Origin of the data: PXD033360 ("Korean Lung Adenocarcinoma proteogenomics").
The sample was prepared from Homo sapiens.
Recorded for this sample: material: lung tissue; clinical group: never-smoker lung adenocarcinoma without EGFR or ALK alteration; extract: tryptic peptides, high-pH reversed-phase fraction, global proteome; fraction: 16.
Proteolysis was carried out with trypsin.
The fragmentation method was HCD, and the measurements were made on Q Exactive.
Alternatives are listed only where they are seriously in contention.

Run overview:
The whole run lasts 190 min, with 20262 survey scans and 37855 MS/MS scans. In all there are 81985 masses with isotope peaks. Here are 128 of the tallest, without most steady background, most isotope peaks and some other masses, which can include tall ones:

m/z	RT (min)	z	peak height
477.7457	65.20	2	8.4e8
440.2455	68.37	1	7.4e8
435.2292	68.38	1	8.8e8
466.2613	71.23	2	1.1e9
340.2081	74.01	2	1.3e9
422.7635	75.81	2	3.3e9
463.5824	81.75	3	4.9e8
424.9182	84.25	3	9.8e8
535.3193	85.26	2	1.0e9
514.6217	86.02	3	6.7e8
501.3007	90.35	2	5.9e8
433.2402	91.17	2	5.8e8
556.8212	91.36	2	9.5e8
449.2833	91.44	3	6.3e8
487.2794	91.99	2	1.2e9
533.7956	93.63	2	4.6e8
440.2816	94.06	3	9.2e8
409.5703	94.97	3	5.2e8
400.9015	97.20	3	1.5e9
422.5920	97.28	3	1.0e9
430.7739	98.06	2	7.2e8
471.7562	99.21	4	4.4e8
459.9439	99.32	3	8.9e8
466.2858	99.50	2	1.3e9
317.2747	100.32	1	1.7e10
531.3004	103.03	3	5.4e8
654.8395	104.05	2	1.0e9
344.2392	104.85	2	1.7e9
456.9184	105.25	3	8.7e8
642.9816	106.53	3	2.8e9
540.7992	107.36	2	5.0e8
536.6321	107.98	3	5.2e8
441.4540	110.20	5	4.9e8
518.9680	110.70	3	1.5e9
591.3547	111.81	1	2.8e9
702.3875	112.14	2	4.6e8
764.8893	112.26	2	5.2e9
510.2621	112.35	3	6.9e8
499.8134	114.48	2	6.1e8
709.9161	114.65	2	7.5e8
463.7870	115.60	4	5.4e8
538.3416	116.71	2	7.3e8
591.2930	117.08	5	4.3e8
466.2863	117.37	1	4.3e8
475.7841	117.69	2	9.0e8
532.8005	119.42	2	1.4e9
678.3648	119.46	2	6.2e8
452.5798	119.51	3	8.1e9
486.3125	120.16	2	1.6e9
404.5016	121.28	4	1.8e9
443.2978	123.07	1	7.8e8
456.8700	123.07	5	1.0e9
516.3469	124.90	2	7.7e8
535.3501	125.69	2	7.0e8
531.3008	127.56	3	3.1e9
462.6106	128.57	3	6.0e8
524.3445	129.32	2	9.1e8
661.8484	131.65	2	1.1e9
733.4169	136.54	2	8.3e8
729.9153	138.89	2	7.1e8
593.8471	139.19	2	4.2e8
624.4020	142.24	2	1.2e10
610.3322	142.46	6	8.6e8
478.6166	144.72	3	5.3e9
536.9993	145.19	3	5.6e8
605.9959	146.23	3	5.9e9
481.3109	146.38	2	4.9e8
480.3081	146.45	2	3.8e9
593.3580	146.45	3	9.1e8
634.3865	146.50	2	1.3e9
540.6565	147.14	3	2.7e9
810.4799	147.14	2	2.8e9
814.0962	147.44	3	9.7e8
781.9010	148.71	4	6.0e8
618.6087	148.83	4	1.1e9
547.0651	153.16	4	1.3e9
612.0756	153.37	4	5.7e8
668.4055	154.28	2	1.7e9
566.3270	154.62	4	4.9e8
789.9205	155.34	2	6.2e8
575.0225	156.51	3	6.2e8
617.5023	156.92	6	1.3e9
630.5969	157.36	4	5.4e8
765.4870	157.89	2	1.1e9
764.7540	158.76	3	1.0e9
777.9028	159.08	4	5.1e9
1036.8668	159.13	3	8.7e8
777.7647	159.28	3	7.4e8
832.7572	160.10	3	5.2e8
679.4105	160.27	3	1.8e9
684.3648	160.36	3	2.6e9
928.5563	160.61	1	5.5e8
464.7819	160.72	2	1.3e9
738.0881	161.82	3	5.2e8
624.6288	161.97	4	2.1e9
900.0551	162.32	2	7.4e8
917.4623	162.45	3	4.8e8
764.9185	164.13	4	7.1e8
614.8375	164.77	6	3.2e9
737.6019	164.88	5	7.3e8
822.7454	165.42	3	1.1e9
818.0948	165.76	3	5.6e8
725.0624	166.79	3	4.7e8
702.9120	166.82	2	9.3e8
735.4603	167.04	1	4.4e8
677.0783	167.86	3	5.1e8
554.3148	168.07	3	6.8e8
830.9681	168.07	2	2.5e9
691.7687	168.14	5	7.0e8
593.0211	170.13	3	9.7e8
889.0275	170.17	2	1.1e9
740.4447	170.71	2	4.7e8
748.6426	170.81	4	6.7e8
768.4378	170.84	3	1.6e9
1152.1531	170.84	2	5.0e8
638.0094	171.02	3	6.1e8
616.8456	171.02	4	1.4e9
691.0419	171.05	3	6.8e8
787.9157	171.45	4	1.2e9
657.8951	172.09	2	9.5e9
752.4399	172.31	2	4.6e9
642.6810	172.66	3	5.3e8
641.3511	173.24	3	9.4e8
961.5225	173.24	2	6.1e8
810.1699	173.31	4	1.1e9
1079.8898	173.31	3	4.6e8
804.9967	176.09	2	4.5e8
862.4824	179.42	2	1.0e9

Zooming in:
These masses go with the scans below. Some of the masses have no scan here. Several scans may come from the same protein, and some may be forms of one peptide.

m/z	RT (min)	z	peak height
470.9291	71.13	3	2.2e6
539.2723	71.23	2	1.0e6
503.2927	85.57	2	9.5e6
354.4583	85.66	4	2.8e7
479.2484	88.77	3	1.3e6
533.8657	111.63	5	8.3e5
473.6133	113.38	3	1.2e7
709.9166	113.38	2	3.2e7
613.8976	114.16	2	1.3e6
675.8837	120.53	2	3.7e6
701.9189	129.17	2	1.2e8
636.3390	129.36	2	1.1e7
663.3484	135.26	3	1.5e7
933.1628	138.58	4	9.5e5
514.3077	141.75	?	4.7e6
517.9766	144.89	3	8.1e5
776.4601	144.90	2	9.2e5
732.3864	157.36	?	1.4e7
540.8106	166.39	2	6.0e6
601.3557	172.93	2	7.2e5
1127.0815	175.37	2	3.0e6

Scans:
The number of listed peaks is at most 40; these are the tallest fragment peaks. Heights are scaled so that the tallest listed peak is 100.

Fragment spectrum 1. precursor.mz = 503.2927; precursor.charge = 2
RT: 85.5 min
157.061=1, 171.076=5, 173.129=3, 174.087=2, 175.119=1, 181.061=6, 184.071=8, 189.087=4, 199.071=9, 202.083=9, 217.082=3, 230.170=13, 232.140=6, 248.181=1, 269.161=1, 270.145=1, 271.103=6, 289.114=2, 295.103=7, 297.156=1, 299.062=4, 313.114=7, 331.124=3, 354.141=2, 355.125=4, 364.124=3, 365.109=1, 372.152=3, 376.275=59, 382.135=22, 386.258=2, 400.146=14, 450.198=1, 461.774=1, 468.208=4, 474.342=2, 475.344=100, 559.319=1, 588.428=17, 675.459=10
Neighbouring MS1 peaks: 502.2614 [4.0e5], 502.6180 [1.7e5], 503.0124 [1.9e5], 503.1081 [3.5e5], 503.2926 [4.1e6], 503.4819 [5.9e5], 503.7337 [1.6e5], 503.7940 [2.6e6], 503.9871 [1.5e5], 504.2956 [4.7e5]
Rank 1: ESNSIVK(tmt), almost certain
Source protein: Coatomer subunit beta' (COPB2, P35606)
Peak assignments:
157.061=1 = n/a, 171.076=5 = n/a, 173.129=3 = n/a, 174.087=2 = internal-SN-CO, 175.119=1 = n/a, 181.061=6 = n/a, 184.071=8 = internal-SN-H2O, 189.087=4 = a2, 199.071=9 = b2-H2O, 202.083=9 = internal-SN, 217.082=3 = b2, 230.170=13 = tag ion, 232.140=6 = n/a, 248.181=1 = n/a, 269.161=1 = n/a, 270.145=1 = n/a, 271.103=6 = internal-SNS-H2O, 289.114=2 = internal-SNS, 295.103=7 = n/a, 297.156=1 = n/a, 299.062=4 = n/a, 313.114=7 = b3-H2O, 331.124=3 = b3, 354.141=2 = n/a, 355.125=4 = n/a, 364.124=3 = n/a, 365.109=1 = n/a, 372.152=3 = n/a, 376.275=59 = y1, 382.135=22 = n/a, 386.258=2 = n/a, 400.146=14 = b4-H2O, 450.198=1 = n/a, 461.774=1 = n/a, 468.208=4 = n/a, 474.342=2 = n/a, 475.344=100 = y2, 559.319=1 = n/a, 588.428=17 = y3, 675.459=10 = y4

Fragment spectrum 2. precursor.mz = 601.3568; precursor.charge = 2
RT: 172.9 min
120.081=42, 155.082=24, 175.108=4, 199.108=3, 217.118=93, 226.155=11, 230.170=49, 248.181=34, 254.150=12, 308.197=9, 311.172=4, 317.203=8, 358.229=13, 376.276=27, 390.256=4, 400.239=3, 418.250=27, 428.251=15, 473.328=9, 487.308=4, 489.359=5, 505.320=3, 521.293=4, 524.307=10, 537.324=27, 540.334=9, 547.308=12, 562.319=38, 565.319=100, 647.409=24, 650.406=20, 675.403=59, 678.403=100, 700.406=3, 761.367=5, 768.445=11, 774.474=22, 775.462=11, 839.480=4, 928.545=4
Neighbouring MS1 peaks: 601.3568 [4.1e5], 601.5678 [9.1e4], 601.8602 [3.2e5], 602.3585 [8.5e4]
Rank 1: (tmt)-STFLPPLPT, almost certain
Source protein: Bifunctional coenzyme A synthase (COASY, Q13057)
Peak assignments:
120.081=42 = immonium F, 155.082=24 = n/a, 175.108=4 = n/a, 199.108=3 = y2-H2O, 217.118=93 = y2, 226.155=11 = n/a, 230.170=49 = tag ion, 248.181=34 = n/a, 254.150=12 = n/a, 308.197=9 = internal-LPP, 311.172=4 = n/a, 317.203=8 = b1, 358.229=13 = n/a, 376.276=27 = n/a, 390.256=4 = a2, 400.239=3 = b2-H2O, 418.250=27 = b2, 428.251=15 = n/a, 473.328=9 = n/a, 487.308=4 = n/a, 489.359=5 = n/a, 505.320=3 = n/a, 521.293=4 = n/a, 524.307=10 = y5, 537.324=27 = a3, 540.334=9 = n/a, 547.308=12 = b3-H2O, 562.319=38 = n/a, 565.319=100 = b3, 647.409=24 = n/a, 650.406=20 = a4, 675.403=59 = n/a, 678.403=100 = b4, 700.406=3 = n/a, 761.367=5 = n/a, 768.445=11 = n/a, 774.474=22 = n/a, 775.462=11 = b5, 839.480=4 = n/a, 928.545=4 = n/a

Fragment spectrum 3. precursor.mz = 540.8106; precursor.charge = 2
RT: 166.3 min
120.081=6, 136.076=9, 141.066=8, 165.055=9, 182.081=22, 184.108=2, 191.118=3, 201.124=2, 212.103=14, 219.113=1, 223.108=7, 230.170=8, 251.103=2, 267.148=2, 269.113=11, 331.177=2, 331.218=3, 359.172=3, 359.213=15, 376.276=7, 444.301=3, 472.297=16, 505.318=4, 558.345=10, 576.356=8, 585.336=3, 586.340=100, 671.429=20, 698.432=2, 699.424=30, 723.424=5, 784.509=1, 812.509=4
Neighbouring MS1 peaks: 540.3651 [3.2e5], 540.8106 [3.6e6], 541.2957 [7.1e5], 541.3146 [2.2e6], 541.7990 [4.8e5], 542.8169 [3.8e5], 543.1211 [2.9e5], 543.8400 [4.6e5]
Rank 1: (tmt)-ELNIISY, almost certain
Source protein: Coatomer subunit beta' (COPB2, P35606)
Peak assignments:
120.081=6 = n/a, 136.076=9 = immonium Y, 141.066=8 = n/a, 165.055=9 = n/a, 182.081=22 = y1, 184.108=2 = n/a, 191.118=3 = n/a, 201.124=2 = internal-IS, 212.103=14 = n/a, 219.113=1 = n/a, 223.108=7 = n/a, 230.170=8 = tag ion, 251.103=2 = y2-H2O, 267.148=2 = n/a, 269.113=11 = y2, 331.177=2 = n/a, 331.218=3 = a1, 359.172=3 = n/a, 359.213=15 = b1, 376.276=7 = n/a, 444.301=3 = a2, 472.297=16 = b2, 505.318=4 = n/a, 558.345=10 = a3, 576.356=8 = n/a, 585.336=3 = n/a, 586.340=100 = b3, 671.429=20 = a4, 698.432=2 = n/a, 699.424=30 = b4, 723.424=5 = n/a, 784.509=1 = a5, 812.509=4 = b5

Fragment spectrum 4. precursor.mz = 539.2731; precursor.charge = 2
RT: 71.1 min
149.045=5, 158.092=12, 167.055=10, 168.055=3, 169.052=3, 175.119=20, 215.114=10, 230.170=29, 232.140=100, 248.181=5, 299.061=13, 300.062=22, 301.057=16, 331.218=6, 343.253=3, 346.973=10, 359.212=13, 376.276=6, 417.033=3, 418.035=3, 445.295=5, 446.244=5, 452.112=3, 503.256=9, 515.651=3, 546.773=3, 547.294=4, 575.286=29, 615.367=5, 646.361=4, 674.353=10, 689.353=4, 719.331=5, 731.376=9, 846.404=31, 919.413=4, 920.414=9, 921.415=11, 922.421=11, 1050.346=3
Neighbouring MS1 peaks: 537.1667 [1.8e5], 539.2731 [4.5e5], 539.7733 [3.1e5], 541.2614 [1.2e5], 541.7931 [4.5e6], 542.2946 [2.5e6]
Rank 1: (tmt)-ESEVGDGR, almost certain
Source protein: Stabilin-1 (STAB1, Q9NY15)
Peak assignments:
149.045=5 = n/a, 158.092=12 = y1-NH3, 167.055=10 = n/a, 168.055=3 = n/a, 169.052=3 = n/a, 175.119=20 = y1, 215.114=10 = y2-NH3, 230.170=29 = tag ion, 232.140=100 = y2, 248.181=5 = n/a, 299.061=13 = n/a, 300.062=22 = n/a, 301.057=16 = n/a, 331.218=6 = a1, 343.253=3 = n/a, 346.973=10 = n/a, 359.212=13 = b1, 376.276=6 = n/a, 417.033=3 = n/a, 418.035=3 = n/a, 445.295=5 = n/a, 446.244=5 = b2, 452.112=3 = n/a, 503.256=9 = y5, 515.651=3 = n/a, 546.773=3 = n/a, 547.294=4 = a3, 575.286=29 = b3, 615.367=5 = n/a, 646.361=4 = a4, 674.353=10 = b4, 689.353=4 = n/a, 719.331=5 = y7, 731.376=9 = b5, 846.404=31 = b6, 919.413=4 = n/a, 920.414=9 = n/a, 921.415=11 = n/a, 922.421=11 = n/a, 1050.346=3 = n/a

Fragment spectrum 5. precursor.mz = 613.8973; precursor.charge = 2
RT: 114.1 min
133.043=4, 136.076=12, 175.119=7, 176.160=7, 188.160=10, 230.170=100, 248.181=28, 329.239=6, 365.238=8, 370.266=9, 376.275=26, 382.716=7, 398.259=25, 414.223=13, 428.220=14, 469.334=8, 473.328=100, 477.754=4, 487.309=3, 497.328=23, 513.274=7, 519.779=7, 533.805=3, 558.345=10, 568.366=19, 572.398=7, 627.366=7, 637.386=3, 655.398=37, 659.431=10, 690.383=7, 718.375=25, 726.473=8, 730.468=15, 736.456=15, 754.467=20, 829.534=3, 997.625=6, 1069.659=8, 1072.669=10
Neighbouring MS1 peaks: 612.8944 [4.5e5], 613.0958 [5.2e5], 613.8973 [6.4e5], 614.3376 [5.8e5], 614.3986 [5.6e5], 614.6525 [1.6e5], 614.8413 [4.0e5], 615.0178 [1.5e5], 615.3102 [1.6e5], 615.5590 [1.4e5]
Rank 1: (tmt)-PAVASVPK(tmt), almost certain
Source protein: Ubiquitin carboxyl-terminal hydrolase 8 (USP8, P40818)
Peak assignments:
133.043=4 = n/a, 136.076=12 = n/a, 175.119=7 = n/a, 176.160=7 = n/a, 188.160=10 = n/a, 230.170=100 = tag ion, 248.181=28 = n/a, 329.239=6 = n/a, 365.238=8 = n/a, 370.266=9 = a2, 376.275=26 = y1, 382.716=7 = n/a, 398.259=25 = b2, 414.223=13 = n/a, 428.220=14 = n/a, 469.334=8 = a3, 473.328=100 = y2, 477.754=4 = n/a, 487.309=3 = n/a, 497.328=23 = b3, 513.274=7 = n/a, 519.779=7 = n/a, 533.805=3 = n/a, 558.345=10 = n/a, 568.366=19 = b4, 572.398=7 = y3, 627.366=7 = n/a, 637.386=3 = b5-H2O, 655.398=37 = b5, 659.431=10 = y4, 690.383=7 = n/a, 718.375=25 = n/a, 726.473=8 = a6, 730.468=15 = y5, 736.456=15 = b6-H2O, 754.467=20 = b6, 829.534=3 = y6, 997.625=6 = n/a, 1069.659=8 = n/a, 1072.669=10 = n/a

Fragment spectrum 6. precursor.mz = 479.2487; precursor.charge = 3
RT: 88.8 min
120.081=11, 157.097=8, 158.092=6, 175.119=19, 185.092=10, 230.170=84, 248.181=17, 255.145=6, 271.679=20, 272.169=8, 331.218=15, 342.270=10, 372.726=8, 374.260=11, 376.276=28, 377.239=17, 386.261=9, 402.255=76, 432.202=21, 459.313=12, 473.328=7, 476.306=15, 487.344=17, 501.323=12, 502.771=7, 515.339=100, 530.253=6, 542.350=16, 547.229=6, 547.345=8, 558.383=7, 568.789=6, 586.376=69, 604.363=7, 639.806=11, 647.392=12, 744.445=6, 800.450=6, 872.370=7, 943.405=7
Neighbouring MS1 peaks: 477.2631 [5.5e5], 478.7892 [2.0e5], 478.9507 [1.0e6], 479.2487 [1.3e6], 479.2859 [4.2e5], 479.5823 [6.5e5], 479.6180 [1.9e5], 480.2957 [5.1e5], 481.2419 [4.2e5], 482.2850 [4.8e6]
Rank 1: (tmt)-FVAGERDC(cam)PR, almost certain
Source protein: Retinoic acid-induced protein 1 (RAI1, Q7Z5J4)
Peak assignments:
120.081=11 = immonium F, 157.097=8 = n/a, 158.092=6 = y1-NH3, 175.119=19 = y1, 185.092=10 = n/a, 230.170=84 = tag ion, 248.181=17 = n/a, 255.145=6 = y2-NH3, 271.679=20 = n/a, 272.169=8 = y2, 331.218=15 = n/a, 342.270=10 = n/a, 372.726=8 = n/a, 374.260=11 = n/a, 376.276=28 = n/a, 377.239=17 = b1, 386.261=9 = n/a, 402.255=76 = n/a, 432.202=21 = y3, 459.313=12 = n/a, 473.328=7 = n/a, 476.306=15 = b2, 487.344=17 = n/a, 501.323=12 = n/a, 502.771=7 = b7²⁺, 515.339=100 = n/a, 530.253=6 = y9²⁺, 542.350=16 = n/a, 547.229=6 = y4, 547.345=8 = b3, 558.383=7 = n/a, 568.789=6 = n/a, 586.376=69 = n/a, 604.363=7 = b4, 639.806=11 = n/a, 647.392=12 = n/a, 744.445=6 = n/a, 800.450=6 = n/a, 872.370=7 = y7-NH3, 943.405=7 = y8-NH3

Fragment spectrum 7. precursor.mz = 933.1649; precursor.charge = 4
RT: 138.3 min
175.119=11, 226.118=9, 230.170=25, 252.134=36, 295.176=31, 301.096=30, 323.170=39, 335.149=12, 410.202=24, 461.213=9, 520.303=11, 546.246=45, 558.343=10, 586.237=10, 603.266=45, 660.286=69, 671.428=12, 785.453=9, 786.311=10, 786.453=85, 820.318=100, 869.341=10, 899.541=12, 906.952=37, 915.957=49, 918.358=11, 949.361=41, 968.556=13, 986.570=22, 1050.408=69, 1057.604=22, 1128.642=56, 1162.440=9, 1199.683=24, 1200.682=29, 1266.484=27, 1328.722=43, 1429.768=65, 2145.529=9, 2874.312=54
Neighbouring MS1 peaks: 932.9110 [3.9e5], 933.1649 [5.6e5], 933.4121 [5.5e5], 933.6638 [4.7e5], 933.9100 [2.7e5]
Rank 1: (tmt)-LQSLDLSAAAEM(ox)TC(cam)GTPPGASC(cam)SETEC(cam)GGPNC(cam)R, highly likely
Source protein: Laminin subunit beta-1 (LAMB1, P07942)
Peak assignments:
175.119=11 = y1, 226.118=9 = internal-PGA, 230.170=25 = tag ion, 252.134=36 = internal-PPG, 295.176=31 = n/a, 301.096=30 = n/a, 323.170=39 = internal-PPGA, 335.149=12 = y2, 410.202=24 = internal-PPGAS, 461.213=9 = n/a, 520.303=11 = n/a, 546.246=45 = y4, 558.343=10 = b3, 586.237=10 = y5-NH3, 603.266=45 = y5, 660.286=69 = y6, 671.428=12 = b4, 785.453=9 = n/a, 786.311=10 = n/a, 786.453=85 = b5, 820.318=100 = y7, 869.341=10 = n/a, 899.541=12 = b6, 906.952=37 = n/a, 915.957=49 = n/a, 918.358=11 = y17²⁺, 949.361=41 = y8, 968.556=13 = b7-H2O, 986.570=22 = b7, 1050.408=69 = y9, 1057.604=22 = b8, 1128.642=56 = b9, 1162.440=9 = n/a, 1199.683=24 = b10, 1200.682=29 = b10 M+1, 1266.484=27 = y11, 1328.722=43 = b11, 1429.768=65 = n/a, 2145.529=9 = n/a, 2874.312=54 = n/a

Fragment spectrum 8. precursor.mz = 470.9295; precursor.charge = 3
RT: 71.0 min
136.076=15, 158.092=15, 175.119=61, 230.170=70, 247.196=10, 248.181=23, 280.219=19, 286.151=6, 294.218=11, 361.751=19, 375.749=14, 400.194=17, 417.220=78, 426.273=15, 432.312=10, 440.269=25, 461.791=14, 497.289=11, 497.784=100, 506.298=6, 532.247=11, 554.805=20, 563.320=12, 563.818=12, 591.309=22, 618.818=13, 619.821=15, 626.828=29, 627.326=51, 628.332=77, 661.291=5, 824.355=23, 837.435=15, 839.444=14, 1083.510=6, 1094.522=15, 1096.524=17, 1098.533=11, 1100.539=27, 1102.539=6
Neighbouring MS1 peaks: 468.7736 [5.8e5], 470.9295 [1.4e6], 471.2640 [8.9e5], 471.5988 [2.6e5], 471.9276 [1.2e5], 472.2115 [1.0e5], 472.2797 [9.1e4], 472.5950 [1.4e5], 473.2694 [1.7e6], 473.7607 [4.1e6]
Rank 1: (tmt)-K(tmt)YEDNQR, almost certain
Source protein: Laminin subunit beta-1 (LAMB1, P07942)
Peak assignments:
136.076=15 = immonium Y, 158.092=15 = y1-NH3, 175.119=61 = y1, 230.170=70 = tag ion, 247.196=10 = n/a, 248.181=23 = n/a, 280.219=19 = n/a, 286.151=6 = y2-NH3, 294.218=11 = b1²⁺, 361.751=19 = n/a, 375.749=14 = b2²⁺, 400.194=17 = y3-NH3, 417.220=78 = y3, 426.273=15 = n/a, 432.312=10 = n/a, 440.269=25 = b3²⁺, 461.791=14 = n/a, 497.289=11 = n/a, 497.784=100 = b4²⁺, 506.298=6 = n/a, 532.247=11 = y4, 554.805=20 = b5²⁺, 563.320=12 = n/a, 563.818=12 = n/a, 591.309=22 = n/a, 618.818=13 = n/a, 619.821=15 = n/a, 626.828=29 = n/a, 627.326=51 = n/a, 628.332=77 = n/a, 661.291=5 = y5, 824.355=23 = y6, 837.435=15 = n/a, 839.444=14 = n/a, 1083.510=6 = n/a, 1094.522=15 = n/a, 1096.524=17 = n/a, 1098.533=11 = n/a, 1100.539=27 = n/a, 1102.539=6 = n/a

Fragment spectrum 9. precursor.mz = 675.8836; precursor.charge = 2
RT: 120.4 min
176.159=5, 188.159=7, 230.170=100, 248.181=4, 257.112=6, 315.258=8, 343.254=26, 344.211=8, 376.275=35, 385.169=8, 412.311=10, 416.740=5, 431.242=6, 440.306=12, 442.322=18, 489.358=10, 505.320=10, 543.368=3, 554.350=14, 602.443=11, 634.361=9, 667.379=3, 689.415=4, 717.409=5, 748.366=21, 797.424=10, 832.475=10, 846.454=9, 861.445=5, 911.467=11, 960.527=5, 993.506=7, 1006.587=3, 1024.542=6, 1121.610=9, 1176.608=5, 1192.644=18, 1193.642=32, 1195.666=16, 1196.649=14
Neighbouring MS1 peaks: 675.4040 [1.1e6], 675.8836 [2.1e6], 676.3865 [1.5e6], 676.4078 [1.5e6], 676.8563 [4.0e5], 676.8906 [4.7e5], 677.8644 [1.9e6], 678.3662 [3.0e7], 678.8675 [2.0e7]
Rank 1: (tmt)-PLNYEEK(tmt), about even; else (tmt)-LPNYEEK(tmt), about even
More than one sequence is compatible with the scan.
Peak assignments for the leading candidate:
176.159=5 = n/a, 188.159=7 = n/a, 230.170=100 = tag ion, 248.181=4 = n/a, 257.112=6 = n/a, 315.258=8 = n/a, 343.254=26 = n/a, 344.211=8 = n/a, 376.275=35 = y1, 385.169=8 = n/a, 412.311=10 = a2, 416.740=5 = n/a, 431.242=6 = n/a, 440.306=12 = b2, 442.322=18 = n/a, 489.358=10 = n/a, 505.320=10 = y2, 543.368=3 = n/a, 554.350=14 = b3, 602.443=11 = n/a, 634.361=9 = y3, 667.379=3 = precursor-NH3²⁺, 689.415=4 = a4, 717.409=5 = b4, 748.366=21 = n/a, 797.424=10 = y4, 832.475=10 = n/a, 846.454=9 = b5, 861.445=5 = n/a, 911.467=11 = y5, 960.527=5 = n/a, 993.506=7 = n/a, 1006.587=3 = n/a, 1024.542=6 = y6, 1121.610=9 = n/a, 1176.608=5 = n/a, 1192.644=18 = n/a, 1193.642=32 = n/a, 1195.666=16 = n/a, 1196.649=14 = n/a

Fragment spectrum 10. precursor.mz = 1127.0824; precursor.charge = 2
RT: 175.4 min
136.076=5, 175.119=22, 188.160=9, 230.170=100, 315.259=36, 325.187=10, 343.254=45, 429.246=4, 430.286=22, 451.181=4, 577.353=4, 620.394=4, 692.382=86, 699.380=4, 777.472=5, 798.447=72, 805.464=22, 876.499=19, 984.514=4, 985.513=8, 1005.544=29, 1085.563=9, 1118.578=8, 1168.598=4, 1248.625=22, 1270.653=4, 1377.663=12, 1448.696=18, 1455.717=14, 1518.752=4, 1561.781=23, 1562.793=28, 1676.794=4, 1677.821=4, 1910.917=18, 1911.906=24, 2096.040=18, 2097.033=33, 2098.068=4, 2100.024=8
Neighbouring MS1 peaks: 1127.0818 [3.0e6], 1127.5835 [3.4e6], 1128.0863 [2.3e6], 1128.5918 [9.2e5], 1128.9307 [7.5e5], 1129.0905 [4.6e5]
Rank 1: (tmt)-ISFDLAEYTADVD(-h2o)GVGTLR, more likely than not; else (tmt)-ISFDLAEYTADVDGVGT(-h2o)LR, less likely
These differ only in where the modification sits.
Source protein: GDP-mannose 4,6 dehydratase (GMDS, O60547)
Peak assignments for the leading candidate:
136.076=5 = immonium Y, 175.119=22 = y1, 188.160=9 = n/a, 230.170=100 = tag ion, 315.259=36 = a1, 325.187=10 = n/a, 343.254=45 = b1, 429.246=4 = y4-NH3, 430.286=22 = b2, 451.181=4 = internal-YTAD, 577.353=4 = b3, 620.394=4 = n/a, 692.382=86 = b4, 699.380=4 = y7, 777.472=5 = a5, 798.447=72 = y8, 805.464=22 = b5, 876.499=19 = b6, 984.514=4 = y10, 985.513=8 = n/a, 1005.544=29 = b7, 1085.563=9 = y11, 1118.578=8 = precursor-NH3²⁺, 1168.598=4 = b8, 1248.625=22 = y12, 1270.653=4 = n/a, 1377.663=12 = y13, 1448.696=18 = y14, 1455.717=14 = b11, 1518.752=4 = n/a, 1561.781=23 = y15, 1562.793=28 = y15 M+1, 1676.794=4 = y16, 1677.821=4 = n/a, 1910.917=18 = y18, 1911.906=24 = y18 M+1, 2096.040=18 = n/a, 2097.033=33 = n/a, 2098.068=4 = n/a, 2100.024=8 = n/a

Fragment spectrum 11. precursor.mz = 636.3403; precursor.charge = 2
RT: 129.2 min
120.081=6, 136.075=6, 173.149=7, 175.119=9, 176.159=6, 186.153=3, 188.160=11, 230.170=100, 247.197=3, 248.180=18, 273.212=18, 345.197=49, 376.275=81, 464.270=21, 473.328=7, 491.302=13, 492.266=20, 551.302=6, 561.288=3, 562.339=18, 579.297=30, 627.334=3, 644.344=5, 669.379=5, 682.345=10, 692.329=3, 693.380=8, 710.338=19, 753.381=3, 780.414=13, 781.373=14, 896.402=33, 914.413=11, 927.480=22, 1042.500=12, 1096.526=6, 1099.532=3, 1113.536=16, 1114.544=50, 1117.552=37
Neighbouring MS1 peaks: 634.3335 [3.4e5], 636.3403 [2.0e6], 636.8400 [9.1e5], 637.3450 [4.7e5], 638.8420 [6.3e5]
Rank 1: (tmt)-DFSMADK(tmt), almost certain
Source protein: Coatomer subunit beta' (COPB2, P35606)
Peak assignments:
120.081=6 = immonium F, 136.075=6 = n/a, 173.149=7 = n/a, 175.119=9 = n/a, 176.159=6 = n/a, 186.153=3 = n/a, 188.160=11 = n/a, 230.170=100 = tag ion, 247.197=3 = n/a, 248.180=18 = n/a, 273.212=18 = n/a, 345.197=49 = b1, 376.275=81 = y1, 464.270=21 = a2, 473.328=7 = n/a, 491.302=13 = y2, 492.266=20 = b2, 551.302=6 = a3, 561.288=3 = b3-H2O, 562.339=18 = y3, 579.297=30 = b3, 627.334=3 = precursor-H2O²⁺, 644.344=5 = n/a, 669.379=5 = n/a, 682.345=10 = a4, 692.329=3 = b4-H2O, 693.380=8 = y4, 710.338=19 = b4, 753.381=3 = a5, 780.414=13 = y5, 781.373=14 = b5, 896.402=33 = b6, 914.413=11 = n/a, 927.480=22 = y6, 1042.500=12 = n/a, 1096.526=6 = n/a, 1099.532=3 = n/a, 1113.536=16 = n/a, 1114.544=50 = n/a, 1117.552=37 = n/a

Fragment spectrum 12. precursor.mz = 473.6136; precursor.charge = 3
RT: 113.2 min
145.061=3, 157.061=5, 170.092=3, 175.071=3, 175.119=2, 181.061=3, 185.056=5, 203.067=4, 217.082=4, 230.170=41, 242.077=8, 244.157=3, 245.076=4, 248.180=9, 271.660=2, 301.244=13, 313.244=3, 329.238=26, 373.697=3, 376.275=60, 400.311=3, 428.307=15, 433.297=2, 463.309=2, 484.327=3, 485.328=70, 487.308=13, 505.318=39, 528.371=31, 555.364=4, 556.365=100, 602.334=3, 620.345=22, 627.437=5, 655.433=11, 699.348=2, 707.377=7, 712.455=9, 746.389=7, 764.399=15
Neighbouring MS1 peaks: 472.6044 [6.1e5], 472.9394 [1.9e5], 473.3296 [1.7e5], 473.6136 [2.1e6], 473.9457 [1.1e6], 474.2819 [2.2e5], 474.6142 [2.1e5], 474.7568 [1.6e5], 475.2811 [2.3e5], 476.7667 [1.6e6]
Rank 1: (tmt)-VVGAVGSDEK(tmt), almost certain
Source protein: Prostaglandin reductase 1 (PTGR1, Q14914)
Peak assignments:
145.061=3 = internal-GS, 157.061=5 = n/a, 170.092=3 = n/a, 175.071=3 = internal-SD-CO, 175.119=2 = n/a, 181.061=3 = n/a, 185.056=5 = internal-SD-H2O, 203.067=4 = internal-SD, 217.082=4 = internal-DE-CO, 230.170=41 = tag ion, 242.077=8 = n/a, 244.157=3 = y2-H2O²⁺, 245.076=4 = internal-DE, 248.180=9 = n/a, 271.660=2 = n/a, 301.244=13 = a1, 313.244=3 = n/a, 329.238=26 = b1, 373.697=3 = y5-H2O²⁺, 376.275=60 = y1, 400.311=3 = a2, 428.307=15 = b2, 433.297=2 = n/a, 463.309=2 = n/a, 484.327=3 = n/a, 485.328=70 = b3, 487.308=13 = y2-H2O, 505.318=39 = y2, 528.371=31 = a4, 555.364=4 = n/a, 556.365=100 = b4, 602.334=3 = y3-H2O, 620.345=22 = y3, 627.437=5 = a5, 655.433=11 = b5, 699.348=2 = n/a, 707.377=7 = y4, 712.455=9 = b6, 746.389=7 = y5-H2O, 764.399=15 = y5

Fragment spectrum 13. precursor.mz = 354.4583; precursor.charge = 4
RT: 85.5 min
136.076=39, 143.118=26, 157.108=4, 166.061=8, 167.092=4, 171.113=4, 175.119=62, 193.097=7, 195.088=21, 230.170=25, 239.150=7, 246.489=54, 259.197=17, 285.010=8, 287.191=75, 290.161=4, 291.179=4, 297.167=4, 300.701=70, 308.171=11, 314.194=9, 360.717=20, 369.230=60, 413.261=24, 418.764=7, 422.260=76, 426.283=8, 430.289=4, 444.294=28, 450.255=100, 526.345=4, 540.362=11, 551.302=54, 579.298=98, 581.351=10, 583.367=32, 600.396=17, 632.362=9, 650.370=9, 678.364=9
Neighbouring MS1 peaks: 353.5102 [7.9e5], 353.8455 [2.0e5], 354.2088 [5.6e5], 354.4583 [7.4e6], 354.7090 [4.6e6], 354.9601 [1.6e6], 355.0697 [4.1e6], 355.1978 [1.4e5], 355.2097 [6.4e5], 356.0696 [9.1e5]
Rank 1: (tmt)-GYEVHGIVRR, almost certain
Source protein: GDP-mannose 4,6 dehydratase (GMDS, O60547)
Peak assignments:
136.076=39 = immonium Y, 143.118=26 = internal-GI-CO, 157.108=4 = y1-H2O, 166.061=8 = n/a, 167.092=4 = internal-HG-CO, 171.113=4 = internal-GI, 175.119=62 = y1, 193.097=7 = n/a, 195.088=21 = internal-HG, 230.170=25 = tag ion, 239.150=7 = n/a, 246.489=54 = y6³⁺, 259.197=17 = a1, 285.010=8 = n/a, 287.191=75 = b1, 290.161=4 = n/a, 291.179=4 = n/a, 297.167=4 = n/a, 300.701=70 = y5²⁺, 308.171=11 = internal-HGI, 314.194=9 = y2-NH3, 360.717=20 = y6-NH3²⁺, 369.230=60 = y6²⁺, 413.261=24 = y3-NH3, 418.764=7 = y7²⁺, 422.260=76 = a2, 426.283=8 = internal-GIVR, 430.289=4 = y3, 444.294=28 = n/a, 450.255=100 = b2, 526.345=4 = y4-NH3, 540.362=11 = n/a, 551.302=54 = a3, 579.298=98 = b3, 581.351=10 = n/a, 583.367=32 = y5-NH3, 600.396=17 = y5, 632.362=9 = n/a, 650.370=9 = a4, 678.364=9 = b4

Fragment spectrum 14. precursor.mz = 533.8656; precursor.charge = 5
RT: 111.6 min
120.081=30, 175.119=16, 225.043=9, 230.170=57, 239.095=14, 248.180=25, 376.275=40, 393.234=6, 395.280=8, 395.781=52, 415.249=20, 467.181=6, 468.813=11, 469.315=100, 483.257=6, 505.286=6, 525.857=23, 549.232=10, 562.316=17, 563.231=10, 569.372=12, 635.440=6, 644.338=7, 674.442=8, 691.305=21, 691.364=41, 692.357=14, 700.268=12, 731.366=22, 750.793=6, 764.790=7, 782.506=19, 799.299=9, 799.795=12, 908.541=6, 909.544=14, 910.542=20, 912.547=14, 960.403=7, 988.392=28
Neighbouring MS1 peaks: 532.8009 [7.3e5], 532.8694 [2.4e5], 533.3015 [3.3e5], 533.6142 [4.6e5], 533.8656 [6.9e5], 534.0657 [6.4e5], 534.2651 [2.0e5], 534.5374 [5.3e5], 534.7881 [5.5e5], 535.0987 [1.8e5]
Rank 1: (ac)-TERFDC(cam)HHC(cam)NESLFGK(tmt)K(tmt), almost certain
Source protein: Four and a half LIM domains protein 2 (FHL2, Q14192)
Peak assignments:
120.081=30 = immonium F, 175.119=16 = n/a, 225.043=9 = n/a, 230.170=57 = tag ion, 239.095=14 = n/a, 248.180=25 = n/a, 376.275=40 = y1, 393.234=6 = n/a, 395.280=8 = n/a, 395.781=52 = y3²⁺, 415.249=20 = n/a, 467.181=6 = b10³⁺, 468.813=11 = n/a, 469.315=100 = y4²⁺, 483.257=6 = n/a, 505.286=6 = n/a, 525.857=23 = y5²⁺, 549.232=10 = n/a, 562.316=17 = n/a, 563.231=10 = b8²⁺, 569.372=12 = y6²⁺, 635.440=6 = n/a, 644.338=7 = n/a, 674.442=8 = n/a, 691.305=21 = b5, 691.364=41 = n/a, 692.357=14 = n/a, 700.268=12 = b10²⁺, 731.366=22 = n/a, 750.793=6 = n/a, 764.790=7 = b11²⁺, 782.506=19 = n/a, 799.299=9 = b12-H2O²⁺, 799.795=12 = b12-NH3²⁺, 908.541=6 = n/a, 909.544=14 = n/a, 910.542=20 = n/a, 912.547=14 = n/a, 960.403=7 = a7, 988.392=28 = b7

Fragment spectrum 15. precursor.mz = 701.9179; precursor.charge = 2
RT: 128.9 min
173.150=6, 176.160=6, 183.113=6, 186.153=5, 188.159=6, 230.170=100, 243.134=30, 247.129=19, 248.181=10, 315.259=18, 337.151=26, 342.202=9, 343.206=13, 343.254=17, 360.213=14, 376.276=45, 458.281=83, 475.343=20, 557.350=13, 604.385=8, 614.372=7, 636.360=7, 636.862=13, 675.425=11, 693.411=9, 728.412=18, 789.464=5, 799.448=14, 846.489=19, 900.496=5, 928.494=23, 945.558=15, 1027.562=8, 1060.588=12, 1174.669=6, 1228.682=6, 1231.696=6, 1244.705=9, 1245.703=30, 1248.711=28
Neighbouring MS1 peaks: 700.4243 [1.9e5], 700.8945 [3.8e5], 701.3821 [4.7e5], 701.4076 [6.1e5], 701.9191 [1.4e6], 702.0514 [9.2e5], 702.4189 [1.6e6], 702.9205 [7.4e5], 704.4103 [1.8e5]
Rank 1: (tmt)-LDVGNAEVK(tmt), almost certain
Source protein: B-cell receptor-associated protein 31 (BCAP31, P51572)
Peak assignments:
173.150=6 = n/a, 176.160=6 = n/a, 183.113=6 = n/a, 186.153=5 = n/a, 188.159=6 = n/a, 230.170=100 = tag ion, 243.134=30 = n/a, 247.129=19 = n/a, 248.181=10 = n/a, 315.259=18 = a1, 337.151=26 = n/a, 342.202=9 = n/a, 343.206=13 = n/a, 343.254=17 = b1, 360.213=14 = n/a, 376.276=45 = y1, 458.281=83 = b2, 475.343=20 = y2, 557.350=13 = b3, 604.385=8 = y3, 614.372=7 = b4, 636.360=7 = n/a, 636.862=13 = n/a, 675.425=11 = y4, 693.411=9 = precursor-NH3²⁺, 728.412=18 = b5, 789.464=5 = y5, 799.448=14 = b6, 846.489=19 = y6, 900.496=5 = a7, 928.494=23 = b7, 945.558=15 = y7, 1027.562=8 = b8, 1060.588=12 = y8, 1174.669=6 = n/a, 1228.682=6 = n/a, 1231.696=6 = n/a, 1244.705=9 = n/a, 1245.703=30 = n/a, 1248.711=28 = n/a

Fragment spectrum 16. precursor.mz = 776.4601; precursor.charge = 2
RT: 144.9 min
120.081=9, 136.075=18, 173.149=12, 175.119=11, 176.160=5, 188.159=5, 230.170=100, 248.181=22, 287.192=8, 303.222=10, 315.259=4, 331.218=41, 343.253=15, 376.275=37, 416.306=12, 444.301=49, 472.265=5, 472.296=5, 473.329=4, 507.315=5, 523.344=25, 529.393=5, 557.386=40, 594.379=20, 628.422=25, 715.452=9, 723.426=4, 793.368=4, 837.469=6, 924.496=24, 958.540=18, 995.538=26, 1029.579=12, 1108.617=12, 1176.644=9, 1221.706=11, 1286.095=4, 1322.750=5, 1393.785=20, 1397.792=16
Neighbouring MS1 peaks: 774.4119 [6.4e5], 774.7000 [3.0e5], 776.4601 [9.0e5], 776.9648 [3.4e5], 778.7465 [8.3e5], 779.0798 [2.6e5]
Rank 1: (tmt)-TLLASNEAFK(tmt), almost certain
Source protein: B-cell receptor-associated protein 31 (BCAP31, P51572)
Peak assignments:
120.081=9 = immonium F, 136.075=18 = n/a, 173.149=12 = n/a, 175.119=11 = n/a, 176.160=5 = n/a, 188.159=5 = n/a, 230.170=100 = tag ion, 248.181=22 = n/a, 287.192=8 = n/a, 303.222=10 = a1, 315.259=4 = n/a, 331.218=41 = b1, 343.253=15 = n/a, 376.275=37 = y1, 416.306=12 = a2, 444.301=49 = b2, 472.265=5 = n/a, 472.296=5 = n/a, 473.329=4 = n/a, 507.315=5 = n/a, 523.344=25 = y2, 529.393=5 = a3, 557.386=40 = b3, 594.379=20 = y3, 628.422=25 = b4, 715.452=9 = b5, 723.426=4 = y4, 793.368=4 = n/a, 837.469=6 = y5, 924.496=24 = y6, 958.540=18 = b7, 995.538=26 = y7, 1029.579=12 = b8, 1108.617=12 = y8, 1176.644=9 = b9, 1221.706=11 = y9, 1286.095=4 = n/a, 1322.750=5 = n/a, 1393.785=20 = n/a, 1397.792=16 = n/a

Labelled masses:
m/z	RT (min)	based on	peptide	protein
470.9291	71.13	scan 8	(tmt)-K(tmt)YEDNQR	LAMB1
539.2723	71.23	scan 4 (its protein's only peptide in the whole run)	(tmt)-ESEVGDGR	STAB1 (rests on one peptide)
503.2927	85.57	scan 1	ESNSIVK(tmt)	COPB2
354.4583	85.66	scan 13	(tmt)-GYEVHGIVRR	GMDS
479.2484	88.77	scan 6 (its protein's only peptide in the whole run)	(tmt)-FVAGERDC(cam)PR	RAI1 (rests on one peptide)
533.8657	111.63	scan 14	(ac)-TERFDC(cam)HHC(cam)NESLFGK(tmt)K(tmt)	FHL2
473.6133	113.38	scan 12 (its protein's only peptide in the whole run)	(tmt)-VVGAVGSDEK(tmt)	PTGR1 (rests on one peptide)
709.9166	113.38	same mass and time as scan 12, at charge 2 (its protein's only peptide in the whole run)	(tmt)-VVGAVGSDEK(tmt)	PTGR1 (rests on one peptide)
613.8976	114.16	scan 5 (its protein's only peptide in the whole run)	(tmt)-PAVASVPK(tmt)	USP8 (rests on one peptide)
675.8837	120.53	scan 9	(tmt)-PLNYEEK(tmt) (uncertain)	-
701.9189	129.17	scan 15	(tmt)-LDVGNAEVK(tmt)	BCAP31
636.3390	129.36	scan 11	(tmt)-DFSMADK(tmt)	COPB2
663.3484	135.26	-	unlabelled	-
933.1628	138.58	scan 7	(tmt)-LQSLDLSAAAEM(ox)TC(cam)GTPPGASC(cam)SETEC(cam)GGPNC(cam)R	LAMB1
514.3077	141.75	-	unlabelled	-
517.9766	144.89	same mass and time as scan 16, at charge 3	(tmt)-TLLASNEAFK(tmt)	BCAP31
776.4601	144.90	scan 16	(tmt)-TLLASNEAFK(tmt)	BCAP31
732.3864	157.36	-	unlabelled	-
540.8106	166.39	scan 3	(tmt)-ELNIISY	COPB2
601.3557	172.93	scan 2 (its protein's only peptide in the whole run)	(tmt)-STFLPPLPT	COASY (rests on one peptide)
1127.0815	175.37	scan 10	(tmt)-ISFDLAEYTADVD(-h2o)GVGTLR (site uncertain)	GMDS

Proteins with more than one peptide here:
- Scans 1, 3 and 11: 3 peptides of Coatomer subunit beta' (COPB2, P35606). These scans cover residues 407-413, 579-585 and 602-608 of its 906 residues.
- Scans 7 and 8: 2 peptides of Laminin subunit beta-1 (LAMB1, P07942). These scans cover residues 1385-1417 and 1746-1752 of its 1786 residues.
- Scans 10 and 13: 2 peptides of GDP-mannose 4,6 dehydratase (GMDS, O60547). These scans cover residues 47-56 and 116-134 of its 372 residues.
- Scans 15 and 16: 2 peptides of B-cell receptor-associated protein 31 (BCAP31, P51572). These scans cover residues 128-137 and 168-176 of its 246 residues.